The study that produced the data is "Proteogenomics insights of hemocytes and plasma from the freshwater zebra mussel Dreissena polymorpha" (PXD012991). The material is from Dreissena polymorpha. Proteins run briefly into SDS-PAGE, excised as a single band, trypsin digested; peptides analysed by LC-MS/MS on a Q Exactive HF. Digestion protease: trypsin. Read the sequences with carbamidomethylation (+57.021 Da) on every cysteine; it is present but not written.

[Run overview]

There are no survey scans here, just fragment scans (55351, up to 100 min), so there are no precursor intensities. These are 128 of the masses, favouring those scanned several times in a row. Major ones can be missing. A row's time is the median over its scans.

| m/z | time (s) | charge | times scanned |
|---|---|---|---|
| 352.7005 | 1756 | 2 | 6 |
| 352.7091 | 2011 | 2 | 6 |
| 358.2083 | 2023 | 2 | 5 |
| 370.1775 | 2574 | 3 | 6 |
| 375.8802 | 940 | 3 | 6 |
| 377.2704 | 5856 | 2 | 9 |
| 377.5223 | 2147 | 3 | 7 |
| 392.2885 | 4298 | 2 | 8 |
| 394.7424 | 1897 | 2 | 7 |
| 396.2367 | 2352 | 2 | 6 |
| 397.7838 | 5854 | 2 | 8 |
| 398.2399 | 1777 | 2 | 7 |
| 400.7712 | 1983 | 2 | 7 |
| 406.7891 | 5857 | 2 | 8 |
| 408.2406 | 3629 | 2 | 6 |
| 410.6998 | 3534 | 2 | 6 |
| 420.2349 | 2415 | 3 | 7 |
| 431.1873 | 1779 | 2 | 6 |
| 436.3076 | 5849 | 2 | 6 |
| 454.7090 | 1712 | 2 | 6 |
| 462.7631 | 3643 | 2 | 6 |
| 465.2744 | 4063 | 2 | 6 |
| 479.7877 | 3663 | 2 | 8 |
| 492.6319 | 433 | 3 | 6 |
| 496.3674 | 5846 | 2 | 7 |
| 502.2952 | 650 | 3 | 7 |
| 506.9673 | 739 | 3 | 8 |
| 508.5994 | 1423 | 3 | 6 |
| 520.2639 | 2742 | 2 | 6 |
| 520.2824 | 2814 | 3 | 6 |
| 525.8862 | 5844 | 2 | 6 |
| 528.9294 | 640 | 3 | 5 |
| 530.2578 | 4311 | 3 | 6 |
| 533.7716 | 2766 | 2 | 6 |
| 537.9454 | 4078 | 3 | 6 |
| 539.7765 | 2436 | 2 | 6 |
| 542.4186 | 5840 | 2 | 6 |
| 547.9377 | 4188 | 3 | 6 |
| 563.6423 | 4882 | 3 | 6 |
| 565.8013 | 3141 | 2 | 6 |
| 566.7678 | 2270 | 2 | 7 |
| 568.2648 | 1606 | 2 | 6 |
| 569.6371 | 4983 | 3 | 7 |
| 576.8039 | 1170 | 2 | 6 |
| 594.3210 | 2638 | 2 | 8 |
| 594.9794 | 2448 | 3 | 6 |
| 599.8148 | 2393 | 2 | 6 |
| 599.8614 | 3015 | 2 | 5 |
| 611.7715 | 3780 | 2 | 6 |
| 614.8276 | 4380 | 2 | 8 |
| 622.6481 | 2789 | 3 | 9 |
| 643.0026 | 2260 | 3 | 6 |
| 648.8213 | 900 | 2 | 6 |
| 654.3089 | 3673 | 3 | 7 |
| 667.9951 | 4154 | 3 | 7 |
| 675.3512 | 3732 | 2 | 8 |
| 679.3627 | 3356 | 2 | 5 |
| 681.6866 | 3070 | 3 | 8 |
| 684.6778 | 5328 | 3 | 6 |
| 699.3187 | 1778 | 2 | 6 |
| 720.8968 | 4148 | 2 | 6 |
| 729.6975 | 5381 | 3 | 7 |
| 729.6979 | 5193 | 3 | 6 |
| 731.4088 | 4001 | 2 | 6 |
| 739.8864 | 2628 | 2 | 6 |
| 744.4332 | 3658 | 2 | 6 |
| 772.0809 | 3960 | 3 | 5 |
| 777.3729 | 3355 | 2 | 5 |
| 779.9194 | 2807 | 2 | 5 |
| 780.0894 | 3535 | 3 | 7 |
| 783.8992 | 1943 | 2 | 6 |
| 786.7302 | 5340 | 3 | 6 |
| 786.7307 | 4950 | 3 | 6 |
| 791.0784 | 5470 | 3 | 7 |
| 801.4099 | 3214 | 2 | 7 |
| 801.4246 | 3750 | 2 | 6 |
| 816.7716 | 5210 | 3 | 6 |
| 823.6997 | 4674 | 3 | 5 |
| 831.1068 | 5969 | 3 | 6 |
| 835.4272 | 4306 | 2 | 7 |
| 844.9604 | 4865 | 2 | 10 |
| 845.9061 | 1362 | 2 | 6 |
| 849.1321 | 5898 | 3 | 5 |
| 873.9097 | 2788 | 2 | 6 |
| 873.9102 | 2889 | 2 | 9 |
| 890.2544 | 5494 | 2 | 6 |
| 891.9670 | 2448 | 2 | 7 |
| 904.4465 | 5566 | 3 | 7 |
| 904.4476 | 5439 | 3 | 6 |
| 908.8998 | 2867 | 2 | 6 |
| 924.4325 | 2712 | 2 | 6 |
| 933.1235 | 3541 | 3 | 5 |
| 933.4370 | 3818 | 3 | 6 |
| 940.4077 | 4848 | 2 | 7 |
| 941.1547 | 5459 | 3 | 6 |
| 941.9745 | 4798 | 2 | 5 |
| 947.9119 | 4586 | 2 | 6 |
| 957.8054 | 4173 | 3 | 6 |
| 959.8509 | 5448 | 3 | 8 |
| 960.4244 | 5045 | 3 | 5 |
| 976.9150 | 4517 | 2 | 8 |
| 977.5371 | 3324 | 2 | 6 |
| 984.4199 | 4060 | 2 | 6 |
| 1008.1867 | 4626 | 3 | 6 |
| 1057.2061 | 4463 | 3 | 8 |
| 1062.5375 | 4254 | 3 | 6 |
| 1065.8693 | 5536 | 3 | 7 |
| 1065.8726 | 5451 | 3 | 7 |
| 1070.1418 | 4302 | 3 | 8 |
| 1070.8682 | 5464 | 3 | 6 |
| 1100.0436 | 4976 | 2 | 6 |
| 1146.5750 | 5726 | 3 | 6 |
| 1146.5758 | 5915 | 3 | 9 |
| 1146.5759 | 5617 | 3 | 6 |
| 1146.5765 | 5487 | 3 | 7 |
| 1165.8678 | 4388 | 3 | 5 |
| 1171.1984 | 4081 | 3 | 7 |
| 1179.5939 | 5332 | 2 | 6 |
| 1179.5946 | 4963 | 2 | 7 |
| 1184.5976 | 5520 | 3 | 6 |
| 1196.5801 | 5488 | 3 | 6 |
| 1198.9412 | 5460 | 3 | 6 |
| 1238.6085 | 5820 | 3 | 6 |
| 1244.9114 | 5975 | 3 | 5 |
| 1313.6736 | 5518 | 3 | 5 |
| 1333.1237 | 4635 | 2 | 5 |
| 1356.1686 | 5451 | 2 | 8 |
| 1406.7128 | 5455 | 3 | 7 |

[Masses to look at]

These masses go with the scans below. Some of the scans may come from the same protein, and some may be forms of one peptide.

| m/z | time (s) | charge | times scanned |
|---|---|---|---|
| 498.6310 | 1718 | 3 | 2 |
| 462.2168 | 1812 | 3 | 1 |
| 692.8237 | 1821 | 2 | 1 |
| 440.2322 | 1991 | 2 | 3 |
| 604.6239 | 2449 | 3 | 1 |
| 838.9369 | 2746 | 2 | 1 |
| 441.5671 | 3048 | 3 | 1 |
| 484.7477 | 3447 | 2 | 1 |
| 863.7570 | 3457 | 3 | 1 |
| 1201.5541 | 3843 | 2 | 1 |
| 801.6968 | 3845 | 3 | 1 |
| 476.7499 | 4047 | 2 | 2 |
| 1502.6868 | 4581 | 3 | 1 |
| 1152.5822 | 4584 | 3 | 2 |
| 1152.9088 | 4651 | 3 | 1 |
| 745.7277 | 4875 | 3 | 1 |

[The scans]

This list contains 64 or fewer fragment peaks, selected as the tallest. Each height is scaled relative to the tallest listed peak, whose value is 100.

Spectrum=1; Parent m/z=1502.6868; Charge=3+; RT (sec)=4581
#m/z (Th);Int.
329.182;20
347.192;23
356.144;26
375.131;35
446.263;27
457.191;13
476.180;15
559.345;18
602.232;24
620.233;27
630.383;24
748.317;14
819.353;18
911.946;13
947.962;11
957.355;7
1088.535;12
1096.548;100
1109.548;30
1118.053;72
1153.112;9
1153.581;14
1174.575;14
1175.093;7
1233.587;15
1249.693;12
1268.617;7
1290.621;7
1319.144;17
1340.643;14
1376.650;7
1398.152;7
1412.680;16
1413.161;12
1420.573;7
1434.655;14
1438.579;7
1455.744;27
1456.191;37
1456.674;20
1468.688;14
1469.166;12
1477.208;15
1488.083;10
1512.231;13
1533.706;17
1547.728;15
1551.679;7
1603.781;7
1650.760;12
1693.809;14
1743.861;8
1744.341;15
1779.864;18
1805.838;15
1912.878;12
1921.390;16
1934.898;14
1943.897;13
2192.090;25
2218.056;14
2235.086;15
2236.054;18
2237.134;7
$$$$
Best hit: no confident match

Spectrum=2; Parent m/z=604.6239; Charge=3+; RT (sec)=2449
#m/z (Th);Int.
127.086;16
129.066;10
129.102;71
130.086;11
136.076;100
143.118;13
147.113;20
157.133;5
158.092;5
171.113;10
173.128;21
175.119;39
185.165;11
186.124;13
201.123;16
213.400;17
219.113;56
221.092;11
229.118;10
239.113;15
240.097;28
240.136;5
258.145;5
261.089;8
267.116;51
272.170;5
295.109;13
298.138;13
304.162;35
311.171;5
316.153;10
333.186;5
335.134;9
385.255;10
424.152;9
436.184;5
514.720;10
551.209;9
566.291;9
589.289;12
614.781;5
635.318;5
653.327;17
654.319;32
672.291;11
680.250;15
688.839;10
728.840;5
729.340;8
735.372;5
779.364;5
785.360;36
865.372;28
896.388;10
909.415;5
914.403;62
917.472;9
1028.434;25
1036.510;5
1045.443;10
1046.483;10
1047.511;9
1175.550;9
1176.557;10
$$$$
Best hit: QQVIDSLYGKEDCEK (99%)
Source protein: NACHT domain-containing protein (DPMN_171507, A0A9D4IFM6)
Annotation:
imm(Y) 136.076
y1-H2O+ 129.102
b6-NH3+ 654.319
y7+ 865.372
b2-NH3+ 240.097
y8+ 1028.434
y1+ 147.113
b6-H2O+ 653.327
y5+ 680.250
b2-H2O+ 239.113
int(IDS-H2O) 298.138
y1-NH3+ 130.086
y11++ 672.291
b12++ 688.839
y8++ 514.720
int(IDS) 316.153
b5-H2O+ 566.291
y4+ 551.209
y12++ M+1 729.340
y10++ 614.781
y12++ 728.840
y3+ 436.184
y2-H2O+ 258.145

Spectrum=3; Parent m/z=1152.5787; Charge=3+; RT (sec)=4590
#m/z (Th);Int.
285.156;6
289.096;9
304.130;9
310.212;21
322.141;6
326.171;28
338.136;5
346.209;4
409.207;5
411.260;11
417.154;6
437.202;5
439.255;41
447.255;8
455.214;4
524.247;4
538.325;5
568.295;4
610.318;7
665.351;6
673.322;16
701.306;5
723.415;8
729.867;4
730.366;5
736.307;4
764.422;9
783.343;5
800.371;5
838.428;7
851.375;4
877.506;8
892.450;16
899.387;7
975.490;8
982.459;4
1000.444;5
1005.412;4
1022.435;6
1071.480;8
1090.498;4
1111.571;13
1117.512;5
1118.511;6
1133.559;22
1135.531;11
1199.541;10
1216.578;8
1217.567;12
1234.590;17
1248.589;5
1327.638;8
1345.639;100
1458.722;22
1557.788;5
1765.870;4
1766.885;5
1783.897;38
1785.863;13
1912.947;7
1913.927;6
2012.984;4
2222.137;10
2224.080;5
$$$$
Best hit: YASICQQNGLVPIVEPEVLPDGTHDLYTAQK (99%)
Source protein: Fructose-bisphosphate aldolase (DPMN_014978, A0A9D4NAD7)
Annotation:
y12+ 1345.639
int(PIVE) 439.255
y16+ 1783.897
int(VEP) 326.171
y13+ 1458.722
y10+ 1133.559
int(LVP) 310.212
b11+ 1234.590
y16++ 892.450
y12++ 673.322
y20++ 1111.571
b11-NH3+ 1217.567
b10+ 1135.531
y20+ 2222.137
b3-H2O+ 304.130
int(CQ) 289.096
y4+ 447.255
b11-H2O+ 1216.578
y12-H2O+ 1327.638
y8+ 975.490
y7+ 838.428
y5+ 610.318
y17+ 1912.947
int(PIVEPE) 665.351
b9+ 1022.435
int(CQQ) 417.154
b3+ 322.141
int(NGL) 285.156
b10-H2O+ M+1 1118.511
y14+ 1557.788
y16-NH3+ 1766.885
b10-H2O+ 1117.512
y13++ M+1 730.366
y11+ 1248.589
y13++ 729.867
b9-NH3+ 1005.412
int(VEPE) 455.214
y3+ 346.209
b7+ 851.375
y16-H2O+ 1765.870

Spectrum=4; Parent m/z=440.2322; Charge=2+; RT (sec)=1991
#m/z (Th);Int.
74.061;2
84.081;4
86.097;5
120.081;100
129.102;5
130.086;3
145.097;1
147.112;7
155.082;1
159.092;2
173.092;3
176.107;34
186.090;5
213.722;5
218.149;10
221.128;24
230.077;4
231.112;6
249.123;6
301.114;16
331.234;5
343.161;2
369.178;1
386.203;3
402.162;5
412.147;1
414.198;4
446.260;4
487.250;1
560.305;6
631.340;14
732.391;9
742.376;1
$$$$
Best hit: FTANDIAK (99%)
Source protein: Fructose-bisphosphate aldolase (DPMN_014978, A0A9D4NAD7)
Annotation:
imm(F) 120.081
a2+ 221.128
int(AND) 301.114
y6+ 631.340
y2+ 218.149
y7+ 732.391
y1+ 147.112
y5+ 560.305
b2+ 249.123
b2-H2O+ 231.112
int(TAND) 402.162
y3+ 331.234
imm(L/I) 86.097
y1-H2O+ 129.102
int(ND) 230.077
y4+ 446.260
imm(K-NH3) 84.081
int(ANDI) 414.198
int(TA) 173.092
y1-NH3+ 130.086
imm(T) 74.061
int(NDI) 343.161
int(TA-CO) 145.097
int(TA-H2O) 155.082

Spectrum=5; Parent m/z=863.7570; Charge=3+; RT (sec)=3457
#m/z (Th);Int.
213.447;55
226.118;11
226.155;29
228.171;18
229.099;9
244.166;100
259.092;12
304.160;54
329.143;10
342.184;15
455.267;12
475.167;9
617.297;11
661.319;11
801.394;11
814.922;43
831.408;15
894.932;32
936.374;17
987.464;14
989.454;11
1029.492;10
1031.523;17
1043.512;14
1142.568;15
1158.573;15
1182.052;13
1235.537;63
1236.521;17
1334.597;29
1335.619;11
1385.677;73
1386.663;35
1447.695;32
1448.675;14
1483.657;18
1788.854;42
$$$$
Best hit: VKDTEEVPMILVGNKCDLEDER (90%)
Source protein: small monomeric GTPase (DPMN_121582, A0A9D4GQZ5)
Annotation:
y10+ 1235.537
y2+ 304.160
y15+ 1788.854
y12+ 1447.695
y15++ 894.932
y11+ 1334.597
b2+ 228.171
y7+ 936.374
b10+ 1142.568
int(PMI) 342.184
int(PMIL) 455.267
b7+ 801.394
y5+ 661.319
b9+ 1029.492
int(DTEE) 475.167

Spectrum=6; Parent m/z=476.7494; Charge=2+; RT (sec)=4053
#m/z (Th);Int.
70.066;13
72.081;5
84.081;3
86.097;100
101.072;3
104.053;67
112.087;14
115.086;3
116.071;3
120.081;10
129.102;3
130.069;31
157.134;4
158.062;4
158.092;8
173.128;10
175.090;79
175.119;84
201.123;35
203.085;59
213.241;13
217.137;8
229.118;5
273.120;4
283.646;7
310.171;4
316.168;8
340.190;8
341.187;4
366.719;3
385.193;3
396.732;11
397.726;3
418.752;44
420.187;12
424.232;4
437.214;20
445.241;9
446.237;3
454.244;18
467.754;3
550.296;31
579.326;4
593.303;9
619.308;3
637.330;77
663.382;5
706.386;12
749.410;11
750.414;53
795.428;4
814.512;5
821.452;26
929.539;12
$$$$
Best hit: MALSIFDR (99%)
Source protein: lysoplasmalogenase (DPMN_094570, A0A9D4R226)
Annotation:
imm(L/I) 86.097
y1+ 175.119
a2+ 175.090
y5+ 637.330
imm(M) 104.053
b2+ 203.085
y6+ 750.414
int(LS) 201.123
y4+ 550.296
y7+ 821.452
y3+ 437.214
imm(R-NH3) 112.087
y3-NH3+ 420.187
imm(F) 120.081
int(LS-CO) 173.128
y1-NH3+ 158.092
b3+ 316.168
y2-NH3+ 273.120
b4-H2O+ 385.193

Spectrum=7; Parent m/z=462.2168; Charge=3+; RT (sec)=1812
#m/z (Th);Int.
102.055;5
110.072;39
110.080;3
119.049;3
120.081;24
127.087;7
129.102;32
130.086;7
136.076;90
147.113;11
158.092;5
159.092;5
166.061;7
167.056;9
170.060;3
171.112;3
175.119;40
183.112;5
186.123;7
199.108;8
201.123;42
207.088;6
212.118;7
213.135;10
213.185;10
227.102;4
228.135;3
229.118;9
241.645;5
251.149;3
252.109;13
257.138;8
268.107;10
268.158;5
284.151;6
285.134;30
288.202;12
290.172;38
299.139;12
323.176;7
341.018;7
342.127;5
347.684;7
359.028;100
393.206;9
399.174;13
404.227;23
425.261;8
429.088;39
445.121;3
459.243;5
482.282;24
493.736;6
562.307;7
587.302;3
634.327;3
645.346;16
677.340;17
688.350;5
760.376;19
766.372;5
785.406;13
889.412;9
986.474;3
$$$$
Best hit: FHNPEDYGHLR (99%)
Source protein: Uncharacterized protein (DPMN_009236, A0A9D4MWM7)
Annotation:
imm(Y) 136.076
y1+ 175.119
imm(H) 110.072
b2+ 285.134
imm(F) 120.081
y4+ 482.282
y6+ 760.376
y5+ 645.346
int(HN) 252.109
b3+ 399.174
y2+ 288.202
y3++ 213.135
y7+ 889.412
int(PE-CO) 199.108
y3+ 425.261
a2+ 257.138
y5++ 323.176
y8++ 493.736
imm(E) 102.055
y1-NH3+ 158.092
int(PED) 342.127
y4++ 241.645
int(PE) 227.102
int(HL) 251.149
y8+ 986.474

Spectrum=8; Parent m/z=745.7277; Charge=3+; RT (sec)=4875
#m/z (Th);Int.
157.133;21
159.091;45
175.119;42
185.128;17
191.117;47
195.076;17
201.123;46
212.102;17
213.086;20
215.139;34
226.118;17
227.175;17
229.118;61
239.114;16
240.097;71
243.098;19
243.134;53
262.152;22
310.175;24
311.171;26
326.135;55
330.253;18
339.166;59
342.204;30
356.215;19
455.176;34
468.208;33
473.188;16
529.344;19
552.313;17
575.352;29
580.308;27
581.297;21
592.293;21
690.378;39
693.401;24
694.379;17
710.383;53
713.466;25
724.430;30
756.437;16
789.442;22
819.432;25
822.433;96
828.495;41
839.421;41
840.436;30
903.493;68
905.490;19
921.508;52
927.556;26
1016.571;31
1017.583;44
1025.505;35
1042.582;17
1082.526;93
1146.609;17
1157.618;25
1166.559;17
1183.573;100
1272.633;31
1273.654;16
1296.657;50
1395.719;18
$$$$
Best hit: QQVELLEVLTGWESANKYK (99%)
Source protein: Phospholipid scramblase (DPMN_157694, A0A9D4ILA2)
Annotation:
y10+ 1183.573
b7-H2O+ 822.433
y9+ 1082.526
b2-NH3+ 240.097
int(VE) 229.118
b3-NH3+ 339.166
int(EL) 243.134
y6+ 710.383
b8-H2O+ 921.508
y11+ 1296.657
int(VE-CO) 201.123
imm(W) 159.091
y7+ 839.421
y8+ 1025.505
int(LT) 215.139
b4-NH3+ 468.208
int(VEL) 342.204
b7+ 840.436
b5-H2O+ 580.308
y14++ 819.432
y2+ 310.175
b5-NH3+ 581.297
y10++ 592.293
int(ELL) 356.215
y12+ 1395.719
int(LL) 227.175
b6-NH3+ 694.379
y4+ 552.313
y10-NH3+ 1166.559
b2-H2O+ 239.114

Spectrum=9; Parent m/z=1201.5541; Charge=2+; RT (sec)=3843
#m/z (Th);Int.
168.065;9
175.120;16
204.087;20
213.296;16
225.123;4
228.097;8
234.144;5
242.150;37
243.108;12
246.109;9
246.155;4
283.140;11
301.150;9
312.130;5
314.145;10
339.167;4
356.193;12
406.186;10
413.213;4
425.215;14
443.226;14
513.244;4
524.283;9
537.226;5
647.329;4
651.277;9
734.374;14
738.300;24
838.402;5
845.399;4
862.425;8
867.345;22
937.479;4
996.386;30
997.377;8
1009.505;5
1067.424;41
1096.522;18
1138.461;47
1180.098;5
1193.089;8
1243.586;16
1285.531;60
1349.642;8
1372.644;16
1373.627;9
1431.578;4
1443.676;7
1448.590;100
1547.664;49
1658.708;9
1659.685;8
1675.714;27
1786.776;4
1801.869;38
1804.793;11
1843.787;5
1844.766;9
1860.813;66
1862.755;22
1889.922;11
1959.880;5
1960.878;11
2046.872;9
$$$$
Best hit: IQNSVGQQVFFAAEESNM(+15.99)CAR (90%)
Source protein: a variant or close relative of Phospholipid scramblase (DPMN_157694, A0A9D4ILA2)
Annotation:
y12+ 1448.590
y16+ 1860.813
y13+ 1547.664
b2+ 242.150
y14+ 1675.714
y1+ 175.120
b4+ 443.226
b4-H2O+ 425.215
b3+ 356.193
int(QN) 243.108
int(NSV-H2O) 283.140
y17+ M+1 1960.878
y3+ 406.186
int(GQQ) 314.145
y11++ 651.277
b5-H2O+ 524.283
int(NSV) 301.150
y14-NH3+ 1658.708
y18+ 2046.872
b8-NH3+ 838.402
y17+ 1959.880
y16-NH3+ 1843.787
y2+ 246.155
b9-NH3+ 937.479
b3-NH3+ 339.167
y12-NH3+ 1431.578
y15-NH3+ 1786.776
b2-NH3+ 225.123
int(VGQQ) 413.213

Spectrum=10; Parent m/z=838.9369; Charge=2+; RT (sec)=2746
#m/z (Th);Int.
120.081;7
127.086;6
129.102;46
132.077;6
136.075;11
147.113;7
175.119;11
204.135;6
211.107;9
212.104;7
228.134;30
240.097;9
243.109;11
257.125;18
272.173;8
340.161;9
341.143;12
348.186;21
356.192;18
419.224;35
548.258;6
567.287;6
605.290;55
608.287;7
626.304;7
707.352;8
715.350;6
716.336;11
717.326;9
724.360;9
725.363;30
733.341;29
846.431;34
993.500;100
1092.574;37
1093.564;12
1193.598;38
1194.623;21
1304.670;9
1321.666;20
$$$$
Best hit: LNQQTVFIQGEAGSGK (99%)
Source protein: NACHT domain-containing protein (DPMN_171507, A0A9D4IFM6)
Annotation:
y10+ 993.500
y7+ 605.290
y1-H2O+ 129.102
y12+ 1193.598
y11+ 1092.574
y5+ 419.224
y9+ 846.431
y14++ 725.363
b2+ 228.134
y8+ 733.341
y4+ 348.186
y13+ 1321.666
b3+ 356.192
int(QQ) 257.125
int(NQ) 243.109
y13-NH3+ 1304.670
b2-NH3+ 211.107
imm(F) 120.081
y1+ 147.113
y8-H2O+ 715.350
y6+ 548.258
y2+ 204.135
b5-H2O+ 567.287

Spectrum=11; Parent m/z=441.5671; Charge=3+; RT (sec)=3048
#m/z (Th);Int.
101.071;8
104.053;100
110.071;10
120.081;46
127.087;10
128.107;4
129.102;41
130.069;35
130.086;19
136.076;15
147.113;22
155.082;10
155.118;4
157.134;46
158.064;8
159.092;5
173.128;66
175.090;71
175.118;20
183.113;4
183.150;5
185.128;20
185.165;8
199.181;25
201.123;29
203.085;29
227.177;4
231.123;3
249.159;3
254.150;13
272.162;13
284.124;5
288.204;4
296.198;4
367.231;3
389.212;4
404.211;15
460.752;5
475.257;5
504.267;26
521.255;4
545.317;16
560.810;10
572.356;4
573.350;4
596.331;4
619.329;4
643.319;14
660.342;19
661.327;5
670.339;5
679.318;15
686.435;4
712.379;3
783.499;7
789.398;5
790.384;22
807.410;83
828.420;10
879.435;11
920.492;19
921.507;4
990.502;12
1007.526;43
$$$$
Compared with scan 6, the neutral mass is about 370.20 Da heavier. Shared peaks include scan 6's b2+. Shifted by that mass: that scan's y1+ to 545.317 (y4+ here), y3+ to 807.410 (y6+ here), y4+ to 920.492 (y7+ here), y5+ to 1007.526 (y8+ here).
Best hit: MALSIFDRNQK (99%)
Source protein: lysoplasmalogenase (DPMN_094570, A0A9D4R226)
Annotation:
imm(M) 104.053
y6+ 807.410
a2+ 175.090
int(LS-CO) 173.128
int(AL-CO) 157.134
imm(F) 120.081
y8+ 1007.526
y1-H2O+ 129.102
int(LS) 201.123
b2+ 203.085
y8++ 504.267
y1+ 147.113
y6-NH3+ 790.384
int(AL) 185.128
y5+ 660.342
y7+ 920.492
y1-NH3+ 130.086
y4+ 545.317
y6++ 404.211
y5-NH3+ 643.319
int(ALS-H2O) 254.150
int(ALS) 272.162
y8-NH3+ 990.502
y9++ 560.810
imm(Q) 101.071
y7++ 460.752
y6-H2O+ 789.398
y10++ 596.331
int(LS-H2O) 183.113
y3+ 389.212

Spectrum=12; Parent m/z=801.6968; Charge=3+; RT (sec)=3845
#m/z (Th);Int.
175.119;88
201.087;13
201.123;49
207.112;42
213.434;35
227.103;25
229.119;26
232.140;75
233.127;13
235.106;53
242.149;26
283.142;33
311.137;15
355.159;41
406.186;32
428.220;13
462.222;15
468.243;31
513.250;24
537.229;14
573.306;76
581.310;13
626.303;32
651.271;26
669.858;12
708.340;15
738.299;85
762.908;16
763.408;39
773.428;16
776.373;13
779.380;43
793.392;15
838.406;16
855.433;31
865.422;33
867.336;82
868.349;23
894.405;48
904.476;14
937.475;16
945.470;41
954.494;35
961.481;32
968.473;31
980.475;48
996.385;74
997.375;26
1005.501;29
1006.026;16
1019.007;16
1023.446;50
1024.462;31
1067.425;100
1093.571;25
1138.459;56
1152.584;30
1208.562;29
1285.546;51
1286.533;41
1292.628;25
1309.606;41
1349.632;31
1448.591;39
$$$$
Best hit: IQNSVGQQVYFAAEESDMCAR (90%)
Source protein: Phospholipid scramblase (DPMN_157694, A0A9D4ILA2)
Annotation:
y1+ 175.119
y11+ 1286.533
b9+ 954.494
y3+ 406.186
b8+ 855.433
y18++ 1024.462
y8+ 997.375
b2+ 242.149
b9-NH3+ 937.475
b8-NH3+ 838.406
y4+ 537.229
b6-H2O+ 581.310
Looks chimeric with: DLFHPEQLITGKEDAANNYAR/3 at m/z 801.40, with b2+ 229.119, b4+ 513.250, y6+ 708.340, y7+ 779.380, y8+ 894.405, y9+ 1023.446, b9+ 1093.571, y11+ 1208.562

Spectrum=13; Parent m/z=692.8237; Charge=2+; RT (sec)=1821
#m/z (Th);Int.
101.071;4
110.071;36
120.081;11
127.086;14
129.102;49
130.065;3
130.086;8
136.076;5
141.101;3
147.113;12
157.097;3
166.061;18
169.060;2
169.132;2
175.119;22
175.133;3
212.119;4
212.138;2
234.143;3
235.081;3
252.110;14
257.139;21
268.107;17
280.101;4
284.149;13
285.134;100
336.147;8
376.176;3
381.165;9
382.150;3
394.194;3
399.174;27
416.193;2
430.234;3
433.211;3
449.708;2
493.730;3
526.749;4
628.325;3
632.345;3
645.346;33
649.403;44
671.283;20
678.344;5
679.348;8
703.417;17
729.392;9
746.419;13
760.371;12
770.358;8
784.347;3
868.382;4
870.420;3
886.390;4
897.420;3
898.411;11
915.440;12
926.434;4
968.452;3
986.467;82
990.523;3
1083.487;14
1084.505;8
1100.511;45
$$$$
Same neutral mass as scan 7, at another charge and at about the same time. The peaks in common include scan 7's b2+, b3+, y1+, y5+, y6+ and y8+.
Best hit: FHNPEDYGHLR (99%)
Source protein: Uncharacterized protein (DPMN_009236, A0A9D4MWM7)
Annotation:
b2+ 285.134
y8+ 986.467
y9+ 1100.511
imm(H) 110.071
y5+ 645.346
b3+ 399.174
y1+ 175.119
a2+ 257.139
y9-NH3+ 1083.487
int(HN) 252.110
y6+ 760.371
imm(F) 120.081
b3-H2O+ 381.165
imm(Y) 136.076
b3-NH3+ 382.150
y8-H2O+ 968.452
y5-NH3+ 628.325

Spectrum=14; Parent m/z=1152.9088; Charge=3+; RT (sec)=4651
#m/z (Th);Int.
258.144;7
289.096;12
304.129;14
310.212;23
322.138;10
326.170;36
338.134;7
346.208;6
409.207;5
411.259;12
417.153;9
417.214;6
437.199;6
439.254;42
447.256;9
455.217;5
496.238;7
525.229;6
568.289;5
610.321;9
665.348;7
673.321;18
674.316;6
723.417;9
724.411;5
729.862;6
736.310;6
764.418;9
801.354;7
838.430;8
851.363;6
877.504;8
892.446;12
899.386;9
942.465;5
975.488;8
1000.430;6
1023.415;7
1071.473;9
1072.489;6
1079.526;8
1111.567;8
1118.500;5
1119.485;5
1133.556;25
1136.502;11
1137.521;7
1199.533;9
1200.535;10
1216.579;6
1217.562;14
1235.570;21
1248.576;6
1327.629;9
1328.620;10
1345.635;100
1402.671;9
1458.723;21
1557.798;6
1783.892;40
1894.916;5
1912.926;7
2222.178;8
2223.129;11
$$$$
Against scan 3, this peptide measures about 0.99 Da heavier. The peaks in common include scan 3's y12++, y13+, y13++, y14+, y16+, y16++, y17+ and y20++. Moved by the same mass: scan 3's b9+ to 1023.415, b10+ to 1136.502, b11+ to 1235.570.
Best hit: YASICQQN(+0.98)GLVPIVEPEVLPDGTHDLYTAQK (90%)
Source protein: Fructose-bisphosphate aldolase (DPMN_014978, A0A9D4NAD7)
Annotation:
y12+ 1345.635
int(PIVE) 439.254
y16+ 1783.892
int(VEP) 326.170
y10+ 1133.556
int(LVP) 310.212
y13+ 1458.723
b11+ 1235.570
y12++ 673.321
b11-H2O+ 1217.562
b3-H2O+ 304.129
int(CQ) 289.096
y16++ 892.446
b10+ 1136.502
y12-NH3+ 1328.620
b3+ 322.138
y4+ 447.256
int(CQQ) 417.153
y5+ 610.321
y12-H2O+ 1327.629
y8+ 975.488
y20++ 1111.567
y7+ 838.430
int(PIVEPE) 665.348
y2-NH3+ 258.144
b9+ 1023.415
y17+ 1912.926
y11+ 1248.576
b7+ 851.363
y3+ 346.208
y13++ 729.862
y14+ 1557.798
b4-H2O+ 417.214
b10-H2O+ 1118.500
y17-H2O+ 1894.916
b10-NH3+ 1119.485

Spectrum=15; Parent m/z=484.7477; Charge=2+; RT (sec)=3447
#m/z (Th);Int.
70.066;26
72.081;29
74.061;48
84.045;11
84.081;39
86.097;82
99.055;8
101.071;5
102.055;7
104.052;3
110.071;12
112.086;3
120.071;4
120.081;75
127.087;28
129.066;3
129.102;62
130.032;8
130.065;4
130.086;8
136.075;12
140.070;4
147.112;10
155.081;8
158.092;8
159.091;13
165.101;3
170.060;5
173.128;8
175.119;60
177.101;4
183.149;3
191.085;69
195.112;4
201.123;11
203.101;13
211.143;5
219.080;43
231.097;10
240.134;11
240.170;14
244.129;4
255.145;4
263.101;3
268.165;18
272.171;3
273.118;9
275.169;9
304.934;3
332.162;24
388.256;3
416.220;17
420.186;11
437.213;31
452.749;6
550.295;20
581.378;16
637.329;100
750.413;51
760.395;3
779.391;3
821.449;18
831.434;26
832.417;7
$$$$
Relative to scan 6, this peptide measures about 16.00 Da heavier. Shared peaks include scan 6's y1+, y3+, y4+, y5+, y6+ and y7+. Shifted by that mass: scan 6's b2+ to 219.080, b3+ to 332.162.
Best hit: M(+15.99)ALSIFDR (99%)
Source protein: lysoplasmalogenase (DPMN_094570, A0A9D4R226)
Annotation:
y5+ 637.329
imm(L/I) 86.097
imm(F) 120.081
a2+ 191.085
y1+ 175.119
y6+ 750.413
b2+ 219.080
y3+ 437.213
b3+ 332.162
y4+ 550.295
y7+ 821.449
b3-CH4SO+ 268.165
y3-NH3+ 420.186
int(LS) 201.123
y2-NH3+ 273.118
int(LS-CO) 173.128
y1-NH3+ 158.092
b2-CH4SO+ 155.081
precursor-CH4SO++ 452.749
int(FD) 263.101
imm(R-NH3) 112.086
imm(M) 104.052

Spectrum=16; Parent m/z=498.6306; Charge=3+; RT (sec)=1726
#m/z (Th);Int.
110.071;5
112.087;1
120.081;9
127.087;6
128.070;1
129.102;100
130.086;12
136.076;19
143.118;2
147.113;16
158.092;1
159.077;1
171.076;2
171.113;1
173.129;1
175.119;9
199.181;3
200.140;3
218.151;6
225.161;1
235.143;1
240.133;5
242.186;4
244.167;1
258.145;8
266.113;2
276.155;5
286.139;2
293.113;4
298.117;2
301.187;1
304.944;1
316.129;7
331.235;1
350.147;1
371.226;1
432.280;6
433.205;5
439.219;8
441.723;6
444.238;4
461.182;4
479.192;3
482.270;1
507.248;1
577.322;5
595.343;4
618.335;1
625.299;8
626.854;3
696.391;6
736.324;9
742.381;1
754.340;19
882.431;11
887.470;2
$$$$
Best hit: none found

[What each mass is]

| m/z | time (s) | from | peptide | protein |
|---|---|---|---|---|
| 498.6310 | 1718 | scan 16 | unknown | - |
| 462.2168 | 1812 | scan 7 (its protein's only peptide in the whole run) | FHNPEDYGHLR | Uncharacterized protein (A0A9D4MWM7) (rests on one peptide) |
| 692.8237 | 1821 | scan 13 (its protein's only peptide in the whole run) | FHNPEDYGHLR | Uncharacterized protein (A0A9D4MWM7) (rests on one peptide) |
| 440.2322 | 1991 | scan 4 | FTANDIAK | Fructose-bisphosphate aldolase (A0A9D4NAD7) |
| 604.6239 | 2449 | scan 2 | QQVIDSLYGKEDCEK | NACHT domain-containing protein (A0A9D4IFM6) |
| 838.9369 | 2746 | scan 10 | LNQQTVFIQGEAGSGK | NACHT domain-containing protein (A0A9D4IFM6) |
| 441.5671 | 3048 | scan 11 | MALSIFDRNQK | lysoplasmalogenase (A0A9D4R226) |
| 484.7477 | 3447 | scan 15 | M(+15.99)ALSIFDR | lysoplasmalogenase (A0A9D4R226) |
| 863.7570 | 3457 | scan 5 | VKDTEEVPMILVGNKCDLEDER | small monomeric GTPase (A0A9D4GQZ5) |
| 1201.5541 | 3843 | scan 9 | IQNSVGQQVFFAAEESNM(+15.99)CAR | a variant or close relative of Phospholipid scramblase (A0A9D4ILA2) |
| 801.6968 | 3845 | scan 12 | IQNSVGQQVYFAAEESDMCAR | Phospholipid scramblase (A0A9D4ILA2) |
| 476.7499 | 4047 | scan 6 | MALSIFDR | lysoplasmalogenase (A0A9D4R226) |
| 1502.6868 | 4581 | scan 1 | unknown | - |
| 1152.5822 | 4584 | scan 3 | YASICQQNGLVPIVEPEVLPDGTHDLYTAQK | Fructose-bisphosphate aldolase (A0A9D4NAD7) |
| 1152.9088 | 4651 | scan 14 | YASICQQN(+0.98)GLVPIVEPEVLPDGTHDLYTAQK | Fructose-bisphosphate aldolase (A0A9D4NAD7) |
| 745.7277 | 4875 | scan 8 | QQVELLEVLTGWESANKYK | Phospholipid scramblase (A0A9D4ILA2) |

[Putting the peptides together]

- Scans 2 and 10: 2 peptides of NACHT domain-containing protein (DPMN_171507, A0A9D4IFM6). These scans cover residues 245-260 and 314-328 of its 730 residues.
- Scans 3, 4 and 14: 2 peptides of Fructose-bisphosphate aldolase (DPMN_014978, A0A9D4NAD7). These scans cover residues 47-77 and 107-114 of its 202 residues.
- Scans 6, 11 and 15: 2 peptides of lysoplasmalogenase (DPMN_094570, A0A9D4R226). These scans cover residues 6-16 of its 246 residues.
- Scans 8, 9 and 12: 3 peptides of Phospholipid scramblase (DPMN_157694, A0A9D4ILA2) or of its close relatives.